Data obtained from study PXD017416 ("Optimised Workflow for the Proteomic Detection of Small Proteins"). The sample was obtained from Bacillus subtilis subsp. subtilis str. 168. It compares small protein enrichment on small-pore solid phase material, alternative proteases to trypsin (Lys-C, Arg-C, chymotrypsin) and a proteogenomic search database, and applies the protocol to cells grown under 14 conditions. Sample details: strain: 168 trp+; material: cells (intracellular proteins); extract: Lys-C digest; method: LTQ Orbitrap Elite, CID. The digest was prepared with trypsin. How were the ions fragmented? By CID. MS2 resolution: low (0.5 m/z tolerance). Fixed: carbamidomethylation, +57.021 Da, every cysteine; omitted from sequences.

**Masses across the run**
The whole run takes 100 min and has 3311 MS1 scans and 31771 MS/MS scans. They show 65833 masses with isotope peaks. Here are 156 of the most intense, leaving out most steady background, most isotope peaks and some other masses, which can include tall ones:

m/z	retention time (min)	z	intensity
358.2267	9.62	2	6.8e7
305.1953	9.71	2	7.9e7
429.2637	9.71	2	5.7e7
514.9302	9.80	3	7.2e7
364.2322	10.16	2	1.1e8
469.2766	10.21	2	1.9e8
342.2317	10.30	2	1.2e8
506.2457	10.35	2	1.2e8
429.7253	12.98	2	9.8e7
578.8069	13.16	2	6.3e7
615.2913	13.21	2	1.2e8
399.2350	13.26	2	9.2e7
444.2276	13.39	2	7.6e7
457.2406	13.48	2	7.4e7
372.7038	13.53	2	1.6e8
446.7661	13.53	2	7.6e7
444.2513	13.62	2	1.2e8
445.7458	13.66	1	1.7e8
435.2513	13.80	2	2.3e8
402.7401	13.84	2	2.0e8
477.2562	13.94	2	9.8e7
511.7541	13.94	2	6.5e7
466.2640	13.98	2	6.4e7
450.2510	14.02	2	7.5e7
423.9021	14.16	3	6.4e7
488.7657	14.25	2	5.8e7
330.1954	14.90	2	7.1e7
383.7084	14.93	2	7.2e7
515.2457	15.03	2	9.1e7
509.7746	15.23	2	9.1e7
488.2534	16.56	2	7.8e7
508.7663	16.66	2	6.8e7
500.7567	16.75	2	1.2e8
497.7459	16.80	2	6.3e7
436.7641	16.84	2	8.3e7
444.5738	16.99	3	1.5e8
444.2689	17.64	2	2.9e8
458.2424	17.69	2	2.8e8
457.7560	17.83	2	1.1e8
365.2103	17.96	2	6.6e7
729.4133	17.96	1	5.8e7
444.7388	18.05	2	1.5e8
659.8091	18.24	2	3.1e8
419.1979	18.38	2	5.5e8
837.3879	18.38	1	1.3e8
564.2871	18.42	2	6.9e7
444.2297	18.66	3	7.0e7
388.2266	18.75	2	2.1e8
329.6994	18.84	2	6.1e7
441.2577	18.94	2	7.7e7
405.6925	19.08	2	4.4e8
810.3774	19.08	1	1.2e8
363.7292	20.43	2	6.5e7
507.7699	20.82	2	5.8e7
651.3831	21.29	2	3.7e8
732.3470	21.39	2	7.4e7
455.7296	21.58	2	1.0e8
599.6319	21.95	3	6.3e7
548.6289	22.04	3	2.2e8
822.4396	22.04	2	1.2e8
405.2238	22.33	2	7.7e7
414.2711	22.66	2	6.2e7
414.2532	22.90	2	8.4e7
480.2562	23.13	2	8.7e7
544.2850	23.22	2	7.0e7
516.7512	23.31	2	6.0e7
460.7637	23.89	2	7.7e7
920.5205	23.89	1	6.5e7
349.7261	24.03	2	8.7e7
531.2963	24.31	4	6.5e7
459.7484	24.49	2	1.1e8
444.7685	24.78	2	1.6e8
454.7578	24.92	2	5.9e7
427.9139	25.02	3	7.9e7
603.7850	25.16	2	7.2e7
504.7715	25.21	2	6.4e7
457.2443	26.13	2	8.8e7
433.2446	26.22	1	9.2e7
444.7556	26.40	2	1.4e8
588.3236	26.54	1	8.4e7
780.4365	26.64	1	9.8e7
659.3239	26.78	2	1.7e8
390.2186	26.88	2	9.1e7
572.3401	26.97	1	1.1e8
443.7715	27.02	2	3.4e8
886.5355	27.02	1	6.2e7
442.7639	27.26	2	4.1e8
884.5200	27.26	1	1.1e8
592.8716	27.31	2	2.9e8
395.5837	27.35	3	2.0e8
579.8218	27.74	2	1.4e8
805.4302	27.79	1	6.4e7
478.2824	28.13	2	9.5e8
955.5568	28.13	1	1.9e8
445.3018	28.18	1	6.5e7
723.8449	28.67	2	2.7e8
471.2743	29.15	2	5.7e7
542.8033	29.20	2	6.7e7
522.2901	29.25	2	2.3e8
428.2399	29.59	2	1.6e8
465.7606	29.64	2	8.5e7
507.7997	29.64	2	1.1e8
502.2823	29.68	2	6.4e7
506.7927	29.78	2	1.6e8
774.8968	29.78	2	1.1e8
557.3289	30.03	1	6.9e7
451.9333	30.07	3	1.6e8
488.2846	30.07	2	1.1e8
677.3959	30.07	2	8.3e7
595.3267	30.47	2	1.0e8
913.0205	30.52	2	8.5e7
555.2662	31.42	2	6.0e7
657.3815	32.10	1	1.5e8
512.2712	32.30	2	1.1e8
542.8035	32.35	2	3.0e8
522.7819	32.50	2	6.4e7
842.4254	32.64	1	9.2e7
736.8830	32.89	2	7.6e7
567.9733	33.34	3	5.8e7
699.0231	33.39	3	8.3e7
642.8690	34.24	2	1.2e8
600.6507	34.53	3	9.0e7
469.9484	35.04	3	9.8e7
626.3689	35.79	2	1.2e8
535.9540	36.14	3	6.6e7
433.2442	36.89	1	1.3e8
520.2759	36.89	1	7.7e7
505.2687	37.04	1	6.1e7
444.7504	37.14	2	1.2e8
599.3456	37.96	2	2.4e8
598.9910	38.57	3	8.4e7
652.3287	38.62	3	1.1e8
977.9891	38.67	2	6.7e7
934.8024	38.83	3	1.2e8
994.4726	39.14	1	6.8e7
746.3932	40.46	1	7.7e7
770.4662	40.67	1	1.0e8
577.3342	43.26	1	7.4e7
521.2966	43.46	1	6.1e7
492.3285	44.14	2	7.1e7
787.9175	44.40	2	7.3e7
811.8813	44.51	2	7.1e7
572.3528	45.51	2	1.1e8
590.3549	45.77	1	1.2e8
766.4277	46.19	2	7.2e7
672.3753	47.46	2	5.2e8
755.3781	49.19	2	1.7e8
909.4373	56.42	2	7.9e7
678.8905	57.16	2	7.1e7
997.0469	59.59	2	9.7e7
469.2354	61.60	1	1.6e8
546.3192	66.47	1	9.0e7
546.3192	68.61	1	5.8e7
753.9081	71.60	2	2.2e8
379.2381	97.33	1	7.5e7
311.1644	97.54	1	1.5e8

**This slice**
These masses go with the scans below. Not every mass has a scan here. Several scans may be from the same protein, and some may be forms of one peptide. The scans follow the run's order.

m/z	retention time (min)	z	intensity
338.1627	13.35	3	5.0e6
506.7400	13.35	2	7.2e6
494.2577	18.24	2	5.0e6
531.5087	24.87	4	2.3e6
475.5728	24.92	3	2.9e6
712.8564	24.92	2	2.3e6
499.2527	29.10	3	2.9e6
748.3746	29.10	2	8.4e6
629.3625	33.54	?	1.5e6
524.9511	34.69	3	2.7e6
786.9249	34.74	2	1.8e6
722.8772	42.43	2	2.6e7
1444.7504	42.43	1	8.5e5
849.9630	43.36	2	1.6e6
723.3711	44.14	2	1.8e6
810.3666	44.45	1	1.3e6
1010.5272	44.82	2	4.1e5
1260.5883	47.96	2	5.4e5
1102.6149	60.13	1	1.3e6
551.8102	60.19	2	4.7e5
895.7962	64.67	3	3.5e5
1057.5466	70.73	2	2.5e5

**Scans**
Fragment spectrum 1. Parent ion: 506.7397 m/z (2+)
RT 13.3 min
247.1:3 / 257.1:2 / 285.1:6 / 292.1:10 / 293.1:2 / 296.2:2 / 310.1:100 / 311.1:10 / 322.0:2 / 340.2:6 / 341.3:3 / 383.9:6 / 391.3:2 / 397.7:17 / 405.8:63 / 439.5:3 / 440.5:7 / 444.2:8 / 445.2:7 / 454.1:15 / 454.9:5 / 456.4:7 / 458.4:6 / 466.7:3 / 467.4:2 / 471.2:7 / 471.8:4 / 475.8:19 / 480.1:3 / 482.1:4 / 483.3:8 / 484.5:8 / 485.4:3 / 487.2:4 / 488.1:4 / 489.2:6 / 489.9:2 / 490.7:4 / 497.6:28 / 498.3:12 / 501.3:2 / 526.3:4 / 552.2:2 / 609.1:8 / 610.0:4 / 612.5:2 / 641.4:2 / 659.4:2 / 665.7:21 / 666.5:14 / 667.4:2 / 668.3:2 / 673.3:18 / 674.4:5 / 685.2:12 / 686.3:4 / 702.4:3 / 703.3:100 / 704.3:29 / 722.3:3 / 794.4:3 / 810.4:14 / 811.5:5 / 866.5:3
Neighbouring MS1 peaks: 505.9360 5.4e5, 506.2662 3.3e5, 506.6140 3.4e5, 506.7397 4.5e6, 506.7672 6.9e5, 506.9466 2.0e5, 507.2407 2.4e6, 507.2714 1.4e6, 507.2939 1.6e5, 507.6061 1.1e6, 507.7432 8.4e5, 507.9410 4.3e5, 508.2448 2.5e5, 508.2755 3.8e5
Likeliest peptide: TTHFTDYK
Probability: 0.99
Matched peaks: y2-H2O (292.1), y2 (310.1), b3-H2O (322.0), b3 (340.2), y6++ (405.8), b4 (487.2), parent-H2O++ (497.6), y4 (526.3), y5 (673.3), y5 iso1 (674.4), b6-H2O (685.2), b6-H2O iso1 (686.3), b6 (703.3), b6 iso1 (704.3), y6 (810.4), y6 iso1 (811.5), b7 (866.5)

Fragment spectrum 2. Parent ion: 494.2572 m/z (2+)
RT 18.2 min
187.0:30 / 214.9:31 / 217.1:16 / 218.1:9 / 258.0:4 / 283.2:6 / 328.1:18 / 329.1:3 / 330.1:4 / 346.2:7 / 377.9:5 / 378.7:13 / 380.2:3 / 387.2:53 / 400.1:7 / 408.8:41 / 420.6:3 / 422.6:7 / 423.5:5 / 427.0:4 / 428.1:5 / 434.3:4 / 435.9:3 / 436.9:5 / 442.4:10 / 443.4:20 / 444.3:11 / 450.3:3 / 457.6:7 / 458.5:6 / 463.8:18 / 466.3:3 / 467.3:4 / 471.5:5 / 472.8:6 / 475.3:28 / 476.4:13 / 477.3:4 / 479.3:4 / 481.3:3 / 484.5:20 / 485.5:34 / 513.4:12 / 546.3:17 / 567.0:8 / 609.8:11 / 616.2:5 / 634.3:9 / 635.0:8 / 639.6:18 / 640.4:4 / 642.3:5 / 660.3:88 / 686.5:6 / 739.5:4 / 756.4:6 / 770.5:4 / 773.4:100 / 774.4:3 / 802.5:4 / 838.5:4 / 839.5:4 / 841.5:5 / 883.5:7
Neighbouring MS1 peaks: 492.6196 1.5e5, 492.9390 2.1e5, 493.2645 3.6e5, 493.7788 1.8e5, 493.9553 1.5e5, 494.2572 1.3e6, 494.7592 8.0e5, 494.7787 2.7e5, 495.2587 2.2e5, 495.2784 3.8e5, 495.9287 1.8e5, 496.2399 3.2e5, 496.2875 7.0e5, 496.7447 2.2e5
Likeliest peptide: DVINAEQAK
Probability: 0.99
Matched peaks: a2 (187.0), b2 (214.9), b3 (328.1), y3 (346.2), y7++ (387.2), b4 (442.4), y4 (475.3), parent-H2O++ (485.5), b5 (513.4), y5 (546.3), y6 (660.3), y7-NH3 (756.4), b7 (770.5), y7 (773.4), y7 iso1 (774.4), b8 (841.5)

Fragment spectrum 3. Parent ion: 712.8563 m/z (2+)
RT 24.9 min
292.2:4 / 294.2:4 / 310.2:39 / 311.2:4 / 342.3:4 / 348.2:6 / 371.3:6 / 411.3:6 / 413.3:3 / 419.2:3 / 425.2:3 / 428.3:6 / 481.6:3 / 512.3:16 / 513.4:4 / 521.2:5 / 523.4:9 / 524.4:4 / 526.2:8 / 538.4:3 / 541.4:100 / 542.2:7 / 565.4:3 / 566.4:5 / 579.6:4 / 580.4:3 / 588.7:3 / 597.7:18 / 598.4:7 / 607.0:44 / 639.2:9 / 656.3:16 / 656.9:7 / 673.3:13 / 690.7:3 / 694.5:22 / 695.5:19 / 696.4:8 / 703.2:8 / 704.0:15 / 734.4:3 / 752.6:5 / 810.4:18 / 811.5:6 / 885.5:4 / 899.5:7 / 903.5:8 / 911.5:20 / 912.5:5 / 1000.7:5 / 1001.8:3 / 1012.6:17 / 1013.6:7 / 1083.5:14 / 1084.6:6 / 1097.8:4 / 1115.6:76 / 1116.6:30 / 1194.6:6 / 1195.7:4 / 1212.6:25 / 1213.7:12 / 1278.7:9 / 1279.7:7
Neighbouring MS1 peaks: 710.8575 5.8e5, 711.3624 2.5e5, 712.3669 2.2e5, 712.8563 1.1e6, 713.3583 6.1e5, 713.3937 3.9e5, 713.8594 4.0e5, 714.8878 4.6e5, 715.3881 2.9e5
Relative to scan 1, the neutral mass is about 412.23 Da heavier. The peaks in common include scan 1's y2, y4, y5 and y6. Shifted by that mass: scan 1's b3 to 752.6 (b7 here), b4 to 899.5 (b8 here), b6 to 1115.6 (b10 here), b7 to 1278.7 (b11 here).
Likeliest peptide: IVEATTHFTDYK
Probability: 0.99
Matched peaks: y2-H2O (292.2), y2 (310.2), b3 (342.3), b4 (413.3), y3 (425.2), y4 (526.2), y10++ (607.0), y11++ or y5-NH3 (656.3), y5 (673.3), parent-H2O++ (704.0), b7-H2O (734.4), b7 (752.6), y6 (810.4), y6 iso1 (811.5), b8 (899.5), y7 (911.5), y7 iso1 (912.5), b9 (1000.7), b9 iso1 (1001.8), y8 (1012.6), y8 iso1 (1013.6), y9 (1083.5), y9 iso1 (1084.6), b10 (1115.6), b10 iso1 (1116.6), y10-H2O (1194.6), y10 (1212.6), y10 iso1 (1213.7), b11 (1278.7), b11 iso1 (1279.7)

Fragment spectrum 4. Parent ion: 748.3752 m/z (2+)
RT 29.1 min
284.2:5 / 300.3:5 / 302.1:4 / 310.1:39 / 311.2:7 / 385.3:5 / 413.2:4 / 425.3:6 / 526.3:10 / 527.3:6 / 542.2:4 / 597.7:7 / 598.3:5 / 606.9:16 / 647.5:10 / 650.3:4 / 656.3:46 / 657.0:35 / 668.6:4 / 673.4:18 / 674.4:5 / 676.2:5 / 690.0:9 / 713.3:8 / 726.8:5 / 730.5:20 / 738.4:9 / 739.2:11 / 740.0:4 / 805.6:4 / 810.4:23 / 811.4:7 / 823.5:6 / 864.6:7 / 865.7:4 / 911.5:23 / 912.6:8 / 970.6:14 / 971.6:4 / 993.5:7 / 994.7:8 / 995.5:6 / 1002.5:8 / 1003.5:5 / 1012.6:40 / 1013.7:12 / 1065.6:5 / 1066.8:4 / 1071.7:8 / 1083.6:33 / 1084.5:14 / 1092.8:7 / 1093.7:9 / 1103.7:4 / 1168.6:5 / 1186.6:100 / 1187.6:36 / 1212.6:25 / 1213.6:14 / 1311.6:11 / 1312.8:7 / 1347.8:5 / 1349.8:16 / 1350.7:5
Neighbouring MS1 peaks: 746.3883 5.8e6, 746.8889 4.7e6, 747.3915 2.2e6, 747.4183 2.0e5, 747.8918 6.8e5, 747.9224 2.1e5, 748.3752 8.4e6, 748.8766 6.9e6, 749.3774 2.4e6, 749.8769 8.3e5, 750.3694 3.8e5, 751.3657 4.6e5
Against scan 3, the neutral mass is about 71.04 Da heavier. Recurring here: scan 3's y4, y5, y6, y7, y8, y9, y10 and y10++. Shifted by that mass: scan 3's b3 to 413.2 (b4 here), b7 to 823.5 (b8 here), b8 to 970.6 (b9 here), b9 to 1071.7 (b10 here), b10 to 1186.6 (b11 here).
Likeliest peptide: AIVEATTHFTDYK
Probability: 0.99
Matched peaks: b3 (284.2), y2 (310.1), a4 (385.3), b4 (413.2), y3 (425.3), y4 (526.3), y9++ (542.2), y10++ (606.9), y11-H2O++ (647.5), y11++ or y5-NH3 (656.3), b7-H2O (668.6), y5 (673.4), y5 iso1 (674.4), y12++ (713.3), parent-H2O++ (739.2), b8-H2O (805.6), y6 (810.4), y6 iso1 (811.4), b8 (823.5), y7 (911.5), y7 iso1 (912.6), b9 (970.6), b9 iso1 (971.6), y8 (1012.6), y8 iso1 (1013.7), y9-H2O (1065.6), b10 (1071.7), y9 (1083.6), y9 iso1 (1084.5), b11-H2O (1168.6), b11 (1186.6), b11 iso1 (1187.6), y10 (1212.6), y10 iso1 (1213.6), y11 (1311.6), y11 iso1 (1312.8), b12 (1349.8), b12 iso1 (1350.7)

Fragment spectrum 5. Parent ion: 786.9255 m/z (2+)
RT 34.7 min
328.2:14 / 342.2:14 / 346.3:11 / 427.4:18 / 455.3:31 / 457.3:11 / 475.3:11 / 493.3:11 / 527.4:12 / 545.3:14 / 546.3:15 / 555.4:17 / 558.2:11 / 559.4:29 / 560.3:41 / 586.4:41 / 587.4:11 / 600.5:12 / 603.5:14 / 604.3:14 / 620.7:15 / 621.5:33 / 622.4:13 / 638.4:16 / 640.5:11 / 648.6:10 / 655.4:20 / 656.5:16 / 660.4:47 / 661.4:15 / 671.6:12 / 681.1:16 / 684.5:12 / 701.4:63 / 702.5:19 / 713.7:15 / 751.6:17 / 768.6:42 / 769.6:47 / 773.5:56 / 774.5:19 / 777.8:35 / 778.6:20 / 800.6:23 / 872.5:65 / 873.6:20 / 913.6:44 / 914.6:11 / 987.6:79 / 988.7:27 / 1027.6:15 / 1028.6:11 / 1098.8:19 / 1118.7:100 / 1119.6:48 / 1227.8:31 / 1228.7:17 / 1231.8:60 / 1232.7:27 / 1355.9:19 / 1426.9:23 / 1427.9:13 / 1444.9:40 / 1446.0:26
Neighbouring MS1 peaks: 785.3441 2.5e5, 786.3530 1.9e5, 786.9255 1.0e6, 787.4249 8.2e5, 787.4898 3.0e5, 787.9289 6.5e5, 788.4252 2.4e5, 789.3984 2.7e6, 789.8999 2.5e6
Relative to scan 2, the neutral mass is about 585.34 Da heavier. The peaks in common include that scan's y3, y4, y5, y6 and y7. Shifted by that mass: scan 2's b2 to 800.6 (b8 here), b3 to 913.6 (b9 here), b4 to 1027.6 (b10 here), b5 to 1098.8 (b11 here), b7 to 1355.9 (b13 here).
Likeliest peptide: KGGVIMDVINAEQAK
Probability: 0.99
Matched peaks: y3-H2O (328.2), b4 (342.2), y3 (346.3), a5 (427.4), b5 (455.3), y4-H2O (457.3), y4 (475.3), y5 (546.3), b6 (586.4), b6 iso1 (587.4), y6 (660.4), y6 iso1 (661.4), b7-NH3 (684.5), b7 (701.4), b7 iso1 (702.5), y7 (773.5), y7 iso1 (774.5), parent-H2O++ (777.8), b8 (800.6), y8 (872.5), y8 iso1 (873.6), b9 (913.6), b9 iso1 (914.6), y9 (987.6), y9 iso1 (988.7), b10 (1027.6), b10 iso1 (1028.6), b11 (1098.8), y10 (1118.7), y10 iso1 (1119.6), b12 (1227.8), b12 iso1 (1228.7), y11 (1231.8), y11 iso1 (1232.7), b13 (1355.9), b14 (1426.9), b14 iso1 (1427.9), y14 (1444.9), y14 iso1 (1446.0)

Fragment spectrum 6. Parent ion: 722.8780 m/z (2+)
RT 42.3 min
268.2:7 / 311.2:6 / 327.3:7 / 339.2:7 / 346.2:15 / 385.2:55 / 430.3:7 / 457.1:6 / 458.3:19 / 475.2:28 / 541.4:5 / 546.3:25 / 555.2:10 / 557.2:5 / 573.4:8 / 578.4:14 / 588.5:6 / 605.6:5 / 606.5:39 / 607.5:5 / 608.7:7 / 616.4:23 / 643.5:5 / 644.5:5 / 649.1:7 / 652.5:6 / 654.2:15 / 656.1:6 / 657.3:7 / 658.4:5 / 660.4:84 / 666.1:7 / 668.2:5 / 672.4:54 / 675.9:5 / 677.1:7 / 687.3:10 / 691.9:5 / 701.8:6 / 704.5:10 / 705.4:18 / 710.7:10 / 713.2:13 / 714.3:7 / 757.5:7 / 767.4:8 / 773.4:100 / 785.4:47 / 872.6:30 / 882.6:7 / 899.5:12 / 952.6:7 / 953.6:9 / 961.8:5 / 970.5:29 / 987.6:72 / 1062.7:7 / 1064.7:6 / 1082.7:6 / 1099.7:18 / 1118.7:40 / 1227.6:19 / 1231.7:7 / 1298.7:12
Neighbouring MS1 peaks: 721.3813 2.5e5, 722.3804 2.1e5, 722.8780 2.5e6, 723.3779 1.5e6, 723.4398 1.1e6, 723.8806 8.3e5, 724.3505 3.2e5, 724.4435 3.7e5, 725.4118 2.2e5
Against scan 5, the neutral mass is about 128.10 Da lighter. Shared peaks include that scan's y4, y5, y6, y7, y8, y9, y10 and y11. Moved by the same mass: scan 5's b5 to 327.3 (b4 here), b6 to 458.3 (b5 here), b7 to 573.4 (b6 here), b8 to 672.4 (b7 here), b9 to 785.4 (b8 here).
Likeliest peptide: GGVIMDVINAEQAK
Probability: 0.99
Matched peaks: b4 (327.3), y3 (346.2), a5 (430.3), b5 (458.3), y4 (475.2), y5 (546.3), b6-H2O (555.2), b6 (573.4), y11++ (616.4), y6 (660.4), y12++ (666.1), b7 (672.4), a8 (757.5), b8-H2O (767.4), y7 (773.4), b8 (785.4), y8 (872.6), b9-NH3 (882.6), b9 (899.5), b10-H2O (952.6), b10 (970.5), y9 (987.6), b11-NH3 (1082.7), b11 (1099.7), y10 (1118.7), b12 (1227.6), y11 (1231.7), b13 (1298.7)

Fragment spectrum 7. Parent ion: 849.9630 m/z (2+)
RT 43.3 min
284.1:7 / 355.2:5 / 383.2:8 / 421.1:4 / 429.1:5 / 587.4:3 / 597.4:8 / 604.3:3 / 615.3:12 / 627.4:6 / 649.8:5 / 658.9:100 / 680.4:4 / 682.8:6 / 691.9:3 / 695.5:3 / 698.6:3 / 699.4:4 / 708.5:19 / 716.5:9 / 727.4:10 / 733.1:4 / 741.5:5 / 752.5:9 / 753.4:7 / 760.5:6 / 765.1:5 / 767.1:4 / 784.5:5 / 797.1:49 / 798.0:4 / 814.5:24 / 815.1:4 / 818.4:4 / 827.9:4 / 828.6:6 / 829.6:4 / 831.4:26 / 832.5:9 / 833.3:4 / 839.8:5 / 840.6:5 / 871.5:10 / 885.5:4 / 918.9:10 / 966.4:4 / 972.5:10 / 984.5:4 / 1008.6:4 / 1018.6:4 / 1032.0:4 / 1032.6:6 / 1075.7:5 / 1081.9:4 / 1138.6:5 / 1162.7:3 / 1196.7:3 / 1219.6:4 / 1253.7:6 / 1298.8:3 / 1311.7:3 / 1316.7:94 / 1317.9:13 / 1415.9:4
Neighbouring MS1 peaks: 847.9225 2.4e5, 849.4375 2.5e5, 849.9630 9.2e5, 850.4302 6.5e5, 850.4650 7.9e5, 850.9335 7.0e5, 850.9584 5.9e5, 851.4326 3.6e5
Likeliest peptide: VAIVPGSGFGSPENVRL
Probability: 0.99
Matched peaks: b3 (284.1), a4 (355.2), b4 (383.2), y13++ (658.9), y14++ (708.5), y6 (727.4), y15++ (765.1), y7 (814.5), b9 (828.6), b9 iso1 (829.6), y8 (871.5), b10 (885.5), b11 (972.5), y9 (1018.6), y10 (1075.7), y11 (1162.7), y12 (1219.6), y13 (1316.7), y13 iso1 (1317.9)

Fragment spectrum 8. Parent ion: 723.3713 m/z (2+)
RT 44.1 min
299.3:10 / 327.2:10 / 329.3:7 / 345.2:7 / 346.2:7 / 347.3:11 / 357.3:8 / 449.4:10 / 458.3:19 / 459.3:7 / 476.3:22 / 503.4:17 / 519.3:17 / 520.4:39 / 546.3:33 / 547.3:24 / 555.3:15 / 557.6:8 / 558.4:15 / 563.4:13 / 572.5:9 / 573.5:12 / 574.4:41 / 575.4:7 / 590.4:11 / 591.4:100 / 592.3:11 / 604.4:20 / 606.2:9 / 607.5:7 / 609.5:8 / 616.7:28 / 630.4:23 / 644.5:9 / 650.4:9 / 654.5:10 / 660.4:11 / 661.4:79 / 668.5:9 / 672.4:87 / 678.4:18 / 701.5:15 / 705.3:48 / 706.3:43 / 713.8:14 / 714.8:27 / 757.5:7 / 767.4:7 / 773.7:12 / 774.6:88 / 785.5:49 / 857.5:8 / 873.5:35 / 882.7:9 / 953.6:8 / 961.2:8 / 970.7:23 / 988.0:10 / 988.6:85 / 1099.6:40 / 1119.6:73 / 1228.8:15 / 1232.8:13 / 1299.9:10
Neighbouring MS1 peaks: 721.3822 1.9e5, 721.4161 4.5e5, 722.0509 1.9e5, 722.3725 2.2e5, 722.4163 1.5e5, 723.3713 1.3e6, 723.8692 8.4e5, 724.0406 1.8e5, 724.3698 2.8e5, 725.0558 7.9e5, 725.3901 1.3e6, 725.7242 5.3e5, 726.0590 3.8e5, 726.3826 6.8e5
Against scan 6, the neutral mass is about 0.99 Da heavier. Shared peaks include that scan's b4, b5, b6, b7, b8, b10 and b11.
Likeliest peptide: GGVIMDVINAEQ[Deamidated]AK
Probability: 0.98
Matched peaks: a4 (299.3), b4 (327.2), y3-H2O (329.3), y3 (347.3), b5 (458.3), y4 (476.3), y5 (547.3), b6-H2O (555.3), b6 (573.5), a7 or y6-NH3 (644.5), b7-H2O (654.5), y6 (661.4), b7 (672.4), b8-H2O (767.4), y7 (774.6), b8 (785.5), y8 (873.5), b10-NH3 (953.6), b10 (970.7), y9 (988.6), b11 (1099.6), y10 (1119.6), b12 (1228.8), y11 (1232.8)

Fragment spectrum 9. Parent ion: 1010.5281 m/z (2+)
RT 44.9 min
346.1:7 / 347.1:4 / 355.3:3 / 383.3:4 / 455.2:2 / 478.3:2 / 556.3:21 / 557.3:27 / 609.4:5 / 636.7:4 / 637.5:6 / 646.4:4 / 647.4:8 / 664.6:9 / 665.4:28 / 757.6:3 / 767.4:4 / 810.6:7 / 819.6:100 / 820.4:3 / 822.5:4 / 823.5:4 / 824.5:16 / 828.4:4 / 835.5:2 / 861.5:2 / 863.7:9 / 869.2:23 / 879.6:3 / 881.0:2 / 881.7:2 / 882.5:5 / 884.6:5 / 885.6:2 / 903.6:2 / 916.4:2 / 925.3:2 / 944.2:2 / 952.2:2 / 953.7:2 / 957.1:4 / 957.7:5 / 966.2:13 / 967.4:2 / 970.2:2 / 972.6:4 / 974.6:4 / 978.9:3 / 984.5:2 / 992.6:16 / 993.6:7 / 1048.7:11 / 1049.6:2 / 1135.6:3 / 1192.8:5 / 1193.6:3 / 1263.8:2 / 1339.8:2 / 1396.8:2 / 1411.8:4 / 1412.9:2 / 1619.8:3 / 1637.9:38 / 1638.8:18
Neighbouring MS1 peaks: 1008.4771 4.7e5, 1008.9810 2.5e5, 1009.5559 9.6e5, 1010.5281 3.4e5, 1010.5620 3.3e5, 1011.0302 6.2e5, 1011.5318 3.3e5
Compared with scan 7, this peptide measures about 321.13 Da heavier. The peaks in common include scan 7's b4, b9, b10 and b11. Shifted by that mass: scan 7's y6 to 1048.7 (y9 here), y7 to 1135.6 (y10 here), y8 to 1192.8 (y11 here), y9 to 1339.8 (y12 here), y10 to 1396.8 (y13 here).
Likeliest peptide: VAIVPGSGFGSPENVRLSYA
Probability: 0.99
Matched peaks: a4 (355.3), b4 (383.3), y5 (609.4), b9-H2O (810.6), y16++ (819.6), y7 (822.5), b9 (828.4), y17++ (869.2), b18++ (884.6), b10 (885.6), b19++ (966.2), b11 (972.6), y9 (1048.7), y9 iso1 (1049.6), y10 (1135.6), y11 (1192.8), y11 iso1 (1193.6), y12 (1339.8), y13 (1396.8), b15 (1411.8), b15 iso1 (1412.9), y16-H2O (1619.8), y16 (1637.9), y16 iso1 (1638.8)

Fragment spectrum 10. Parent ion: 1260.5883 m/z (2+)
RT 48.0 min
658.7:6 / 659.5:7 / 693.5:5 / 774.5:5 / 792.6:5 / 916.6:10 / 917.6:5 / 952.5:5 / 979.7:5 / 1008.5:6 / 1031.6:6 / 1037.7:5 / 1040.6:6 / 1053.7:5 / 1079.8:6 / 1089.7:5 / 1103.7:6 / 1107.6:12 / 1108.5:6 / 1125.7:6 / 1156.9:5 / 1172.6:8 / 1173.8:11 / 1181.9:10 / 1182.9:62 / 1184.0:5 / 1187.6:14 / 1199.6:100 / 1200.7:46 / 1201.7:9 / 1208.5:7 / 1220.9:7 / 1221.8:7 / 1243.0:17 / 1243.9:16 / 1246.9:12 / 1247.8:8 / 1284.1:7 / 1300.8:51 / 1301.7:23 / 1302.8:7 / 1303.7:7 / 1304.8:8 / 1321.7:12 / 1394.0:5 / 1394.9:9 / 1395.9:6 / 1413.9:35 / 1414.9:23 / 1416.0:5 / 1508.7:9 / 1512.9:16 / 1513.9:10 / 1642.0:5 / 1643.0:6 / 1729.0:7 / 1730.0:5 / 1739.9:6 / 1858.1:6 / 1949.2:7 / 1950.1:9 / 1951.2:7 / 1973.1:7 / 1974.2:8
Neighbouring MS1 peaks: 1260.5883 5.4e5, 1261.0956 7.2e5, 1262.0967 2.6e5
Likeliest peptide: GVDYIDESEVLTPADEEFHLNK
Probability: 0.99
Matched peaks: b7-H2O (774.5), b7 (792.6), y7 (916.6), y7 iso1 (917.6), b9 (1008.5), y8 (1031.6), b10-H2O (1089.7), b10 (1107.6), b10 iso1 (1108.5), y20-H2O++ (1173.8), y20++ (1182.9), b21++ (1187.6), y10 (1199.6), y10 iso1 (1200.7), y11 (1300.8), y11 iso1 (1301.7), b12 (1321.7), y12 (1413.9), y12 iso1 (1414.9), y13 (1512.9), y13 iso1 (1513.9), y14 (1642.0), y14 iso1 (1643.0), y15 (1729.0), y15 iso1 (1730.0), y16 (1858.1), y17 (1973.1), y17 iso1 (1974.2)

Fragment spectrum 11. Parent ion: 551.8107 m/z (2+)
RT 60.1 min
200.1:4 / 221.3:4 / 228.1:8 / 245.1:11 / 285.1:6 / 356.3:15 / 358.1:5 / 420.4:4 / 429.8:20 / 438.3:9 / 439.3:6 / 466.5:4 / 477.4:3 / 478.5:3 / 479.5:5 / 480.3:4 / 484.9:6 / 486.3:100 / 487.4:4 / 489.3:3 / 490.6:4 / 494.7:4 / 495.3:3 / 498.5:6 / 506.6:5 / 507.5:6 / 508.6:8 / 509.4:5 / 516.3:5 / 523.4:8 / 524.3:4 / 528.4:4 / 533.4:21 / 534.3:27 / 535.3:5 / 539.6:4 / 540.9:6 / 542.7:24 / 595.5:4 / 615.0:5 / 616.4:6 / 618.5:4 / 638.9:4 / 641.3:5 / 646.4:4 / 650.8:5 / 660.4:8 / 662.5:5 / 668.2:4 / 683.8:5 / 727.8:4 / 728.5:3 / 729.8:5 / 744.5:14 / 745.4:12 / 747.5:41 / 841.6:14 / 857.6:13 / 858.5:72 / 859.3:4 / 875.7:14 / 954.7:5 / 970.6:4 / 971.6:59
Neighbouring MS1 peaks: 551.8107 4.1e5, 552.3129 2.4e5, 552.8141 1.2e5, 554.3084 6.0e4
Likeliest peptide: NLGAPYELLL
Probability: 0.99
Matched peaks: a2 (200.1), b2 (228.1), y2 (245.1), b4 (356.3), y4 (487.4), parent-H2O++ (542.7), b6 (616.4), y6 (747.5), b8-NH3 (841.6), y8-H2O (857.6), b8 (858.5), y8 (875.7), y9-H2O (970.6), b9 (971.6)

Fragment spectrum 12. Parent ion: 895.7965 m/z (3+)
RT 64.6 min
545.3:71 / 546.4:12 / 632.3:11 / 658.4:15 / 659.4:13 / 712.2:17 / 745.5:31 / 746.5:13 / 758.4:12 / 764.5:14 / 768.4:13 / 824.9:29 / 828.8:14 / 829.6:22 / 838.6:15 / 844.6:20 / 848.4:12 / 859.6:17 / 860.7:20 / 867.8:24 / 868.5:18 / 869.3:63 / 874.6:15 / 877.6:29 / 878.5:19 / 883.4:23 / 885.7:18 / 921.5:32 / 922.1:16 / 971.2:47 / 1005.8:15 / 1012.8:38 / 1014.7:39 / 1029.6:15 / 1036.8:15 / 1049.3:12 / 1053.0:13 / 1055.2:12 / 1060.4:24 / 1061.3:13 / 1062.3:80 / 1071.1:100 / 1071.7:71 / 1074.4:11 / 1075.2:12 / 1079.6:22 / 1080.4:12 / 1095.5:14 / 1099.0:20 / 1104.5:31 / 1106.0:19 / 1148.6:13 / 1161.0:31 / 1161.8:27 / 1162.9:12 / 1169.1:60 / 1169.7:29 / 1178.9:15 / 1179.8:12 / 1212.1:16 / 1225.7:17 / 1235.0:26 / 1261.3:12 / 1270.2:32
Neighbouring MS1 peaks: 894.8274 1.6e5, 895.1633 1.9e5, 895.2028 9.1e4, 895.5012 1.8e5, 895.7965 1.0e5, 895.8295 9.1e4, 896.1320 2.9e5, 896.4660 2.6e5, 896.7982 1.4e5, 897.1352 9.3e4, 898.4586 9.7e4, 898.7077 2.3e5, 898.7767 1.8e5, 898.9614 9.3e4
Likeliest peptide: GGVARMADPTIVEEVMNAVSIPVMAK
Probability: 0.90
Matched peaks: y5 (545.3), y5 iso1 (546.4), y6 (658.4), y7 (745.5), y7 iso1 (746.5), b8 (758.4), y8 (844.6), b18++ (921.5), b19++ (971.2), b20++ (1014.7), y10 (1029.6), b21-H2O++ (1062.3), b21++ (1071.1), b23++ (1169.1), b25-H2O++ (1261.3), b25++ (1270.2)

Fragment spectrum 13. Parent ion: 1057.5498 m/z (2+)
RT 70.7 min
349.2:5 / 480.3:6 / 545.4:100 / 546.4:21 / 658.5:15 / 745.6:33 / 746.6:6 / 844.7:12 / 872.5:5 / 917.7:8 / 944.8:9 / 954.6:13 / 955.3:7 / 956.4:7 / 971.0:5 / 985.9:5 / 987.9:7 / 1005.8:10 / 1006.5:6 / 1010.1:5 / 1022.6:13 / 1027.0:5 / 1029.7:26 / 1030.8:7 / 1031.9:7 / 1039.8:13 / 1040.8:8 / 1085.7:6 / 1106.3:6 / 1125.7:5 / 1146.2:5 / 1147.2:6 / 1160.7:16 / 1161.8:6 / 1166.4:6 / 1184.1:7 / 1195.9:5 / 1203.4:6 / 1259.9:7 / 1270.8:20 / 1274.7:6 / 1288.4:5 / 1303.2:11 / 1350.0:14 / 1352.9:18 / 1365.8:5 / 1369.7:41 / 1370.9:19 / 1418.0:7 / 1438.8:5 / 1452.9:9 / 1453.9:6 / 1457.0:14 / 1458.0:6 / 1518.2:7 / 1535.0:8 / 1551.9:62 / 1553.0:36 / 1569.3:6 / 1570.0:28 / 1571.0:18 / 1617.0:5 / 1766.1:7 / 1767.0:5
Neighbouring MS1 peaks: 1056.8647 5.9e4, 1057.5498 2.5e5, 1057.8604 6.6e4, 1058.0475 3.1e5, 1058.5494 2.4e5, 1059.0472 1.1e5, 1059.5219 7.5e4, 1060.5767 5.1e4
Relative to scan 12, this peptide measures about 571.28 Da lighter. The peaks in common include that scan's y5, y6, y7, y8 and y10.
Likeliest peptide: ADPTIVEEVMNAVSIPVMAK
Probability: 0.99
Matched peaks: y3 (349.2), b5-H2O (480.3), y5 (545.4), y5 iso1 (546.4), y6 (658.5), y7 (745.6), y7 iso1 (746.6), y8 (844.7), b9 (954.6), y10 (1029.7), y10 iso1 (1030.8), b10 (1085.7), y11 (1160.7), y11 iso1 (1161.8), y12 (1259.9), b12 (1270.8), b13 (1369.7), b14-H2O (1438.8), b14 (1457.0), b14 iso1 (1458.0), b15-H2O (1551.9), b15-H2O iso1 (1553.0), b15 (1570.0), b15 iso1 (1571.0), y15 (1617.0), b17 (1766.1), b17 iso1 (1767.0)

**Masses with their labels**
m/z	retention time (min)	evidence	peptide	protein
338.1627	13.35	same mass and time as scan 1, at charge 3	TTHFTDYK	pdxS
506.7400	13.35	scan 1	TTHFTDYK	pdxS
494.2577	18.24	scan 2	DVINAEQAK	pdxS
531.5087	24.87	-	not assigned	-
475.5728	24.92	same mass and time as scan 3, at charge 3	IVEATTHFTDYK	pdxS
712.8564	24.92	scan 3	IVEATTHFTDYK	pdxS
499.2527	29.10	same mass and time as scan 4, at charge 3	AIVEATTHFTDYK	pdxS
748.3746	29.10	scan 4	AIVEATTHFTDYK	pdxS
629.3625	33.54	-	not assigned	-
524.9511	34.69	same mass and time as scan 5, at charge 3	KGGVIMDVINAEQAK	pdxS
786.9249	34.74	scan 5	KGGVIMDVINAEQAK	pdxS
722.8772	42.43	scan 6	GGVIMDVINAEQAK	pdxS
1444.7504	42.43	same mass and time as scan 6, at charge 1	GGVIMDVINAEQAK	pdxS
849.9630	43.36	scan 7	VAIVPGSGFGSPENVRL	aspB
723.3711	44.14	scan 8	GGVIMDVINAEQ[Deamidated]AK	pdxS
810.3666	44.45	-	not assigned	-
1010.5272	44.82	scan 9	VAIVPGSGFGSPENVRLSYA	aspB
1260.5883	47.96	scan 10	GVDYIDESEVLTPADEEFHLNK	pdxS
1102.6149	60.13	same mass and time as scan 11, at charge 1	NLGAPYELLL	pdxS
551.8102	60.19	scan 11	NLGAPYELLL	pdxS
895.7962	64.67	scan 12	GGVARMADPTIVEEVMNAVSIPVMAK	pdxS
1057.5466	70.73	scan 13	ADPTIVEEVMNAVSIPVMAK	pdxS

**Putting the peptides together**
- Scans 1, 2, 3, 4, 5, 6, 8, 10, 11, 12 and 13: 10 peptides of Pyridoxal 5'-phosphate synthase subunit PdxS (pdxS, P37527). These scans cover residues 18-32, 56-81, 97-118, 188-197 and 250-262 of its 294 residues.
- Scans 7 and 9: 2 peptides of Aspartate aminotransferase (aspB, P53001). These scans cover residues 353-372 of its 393 residues.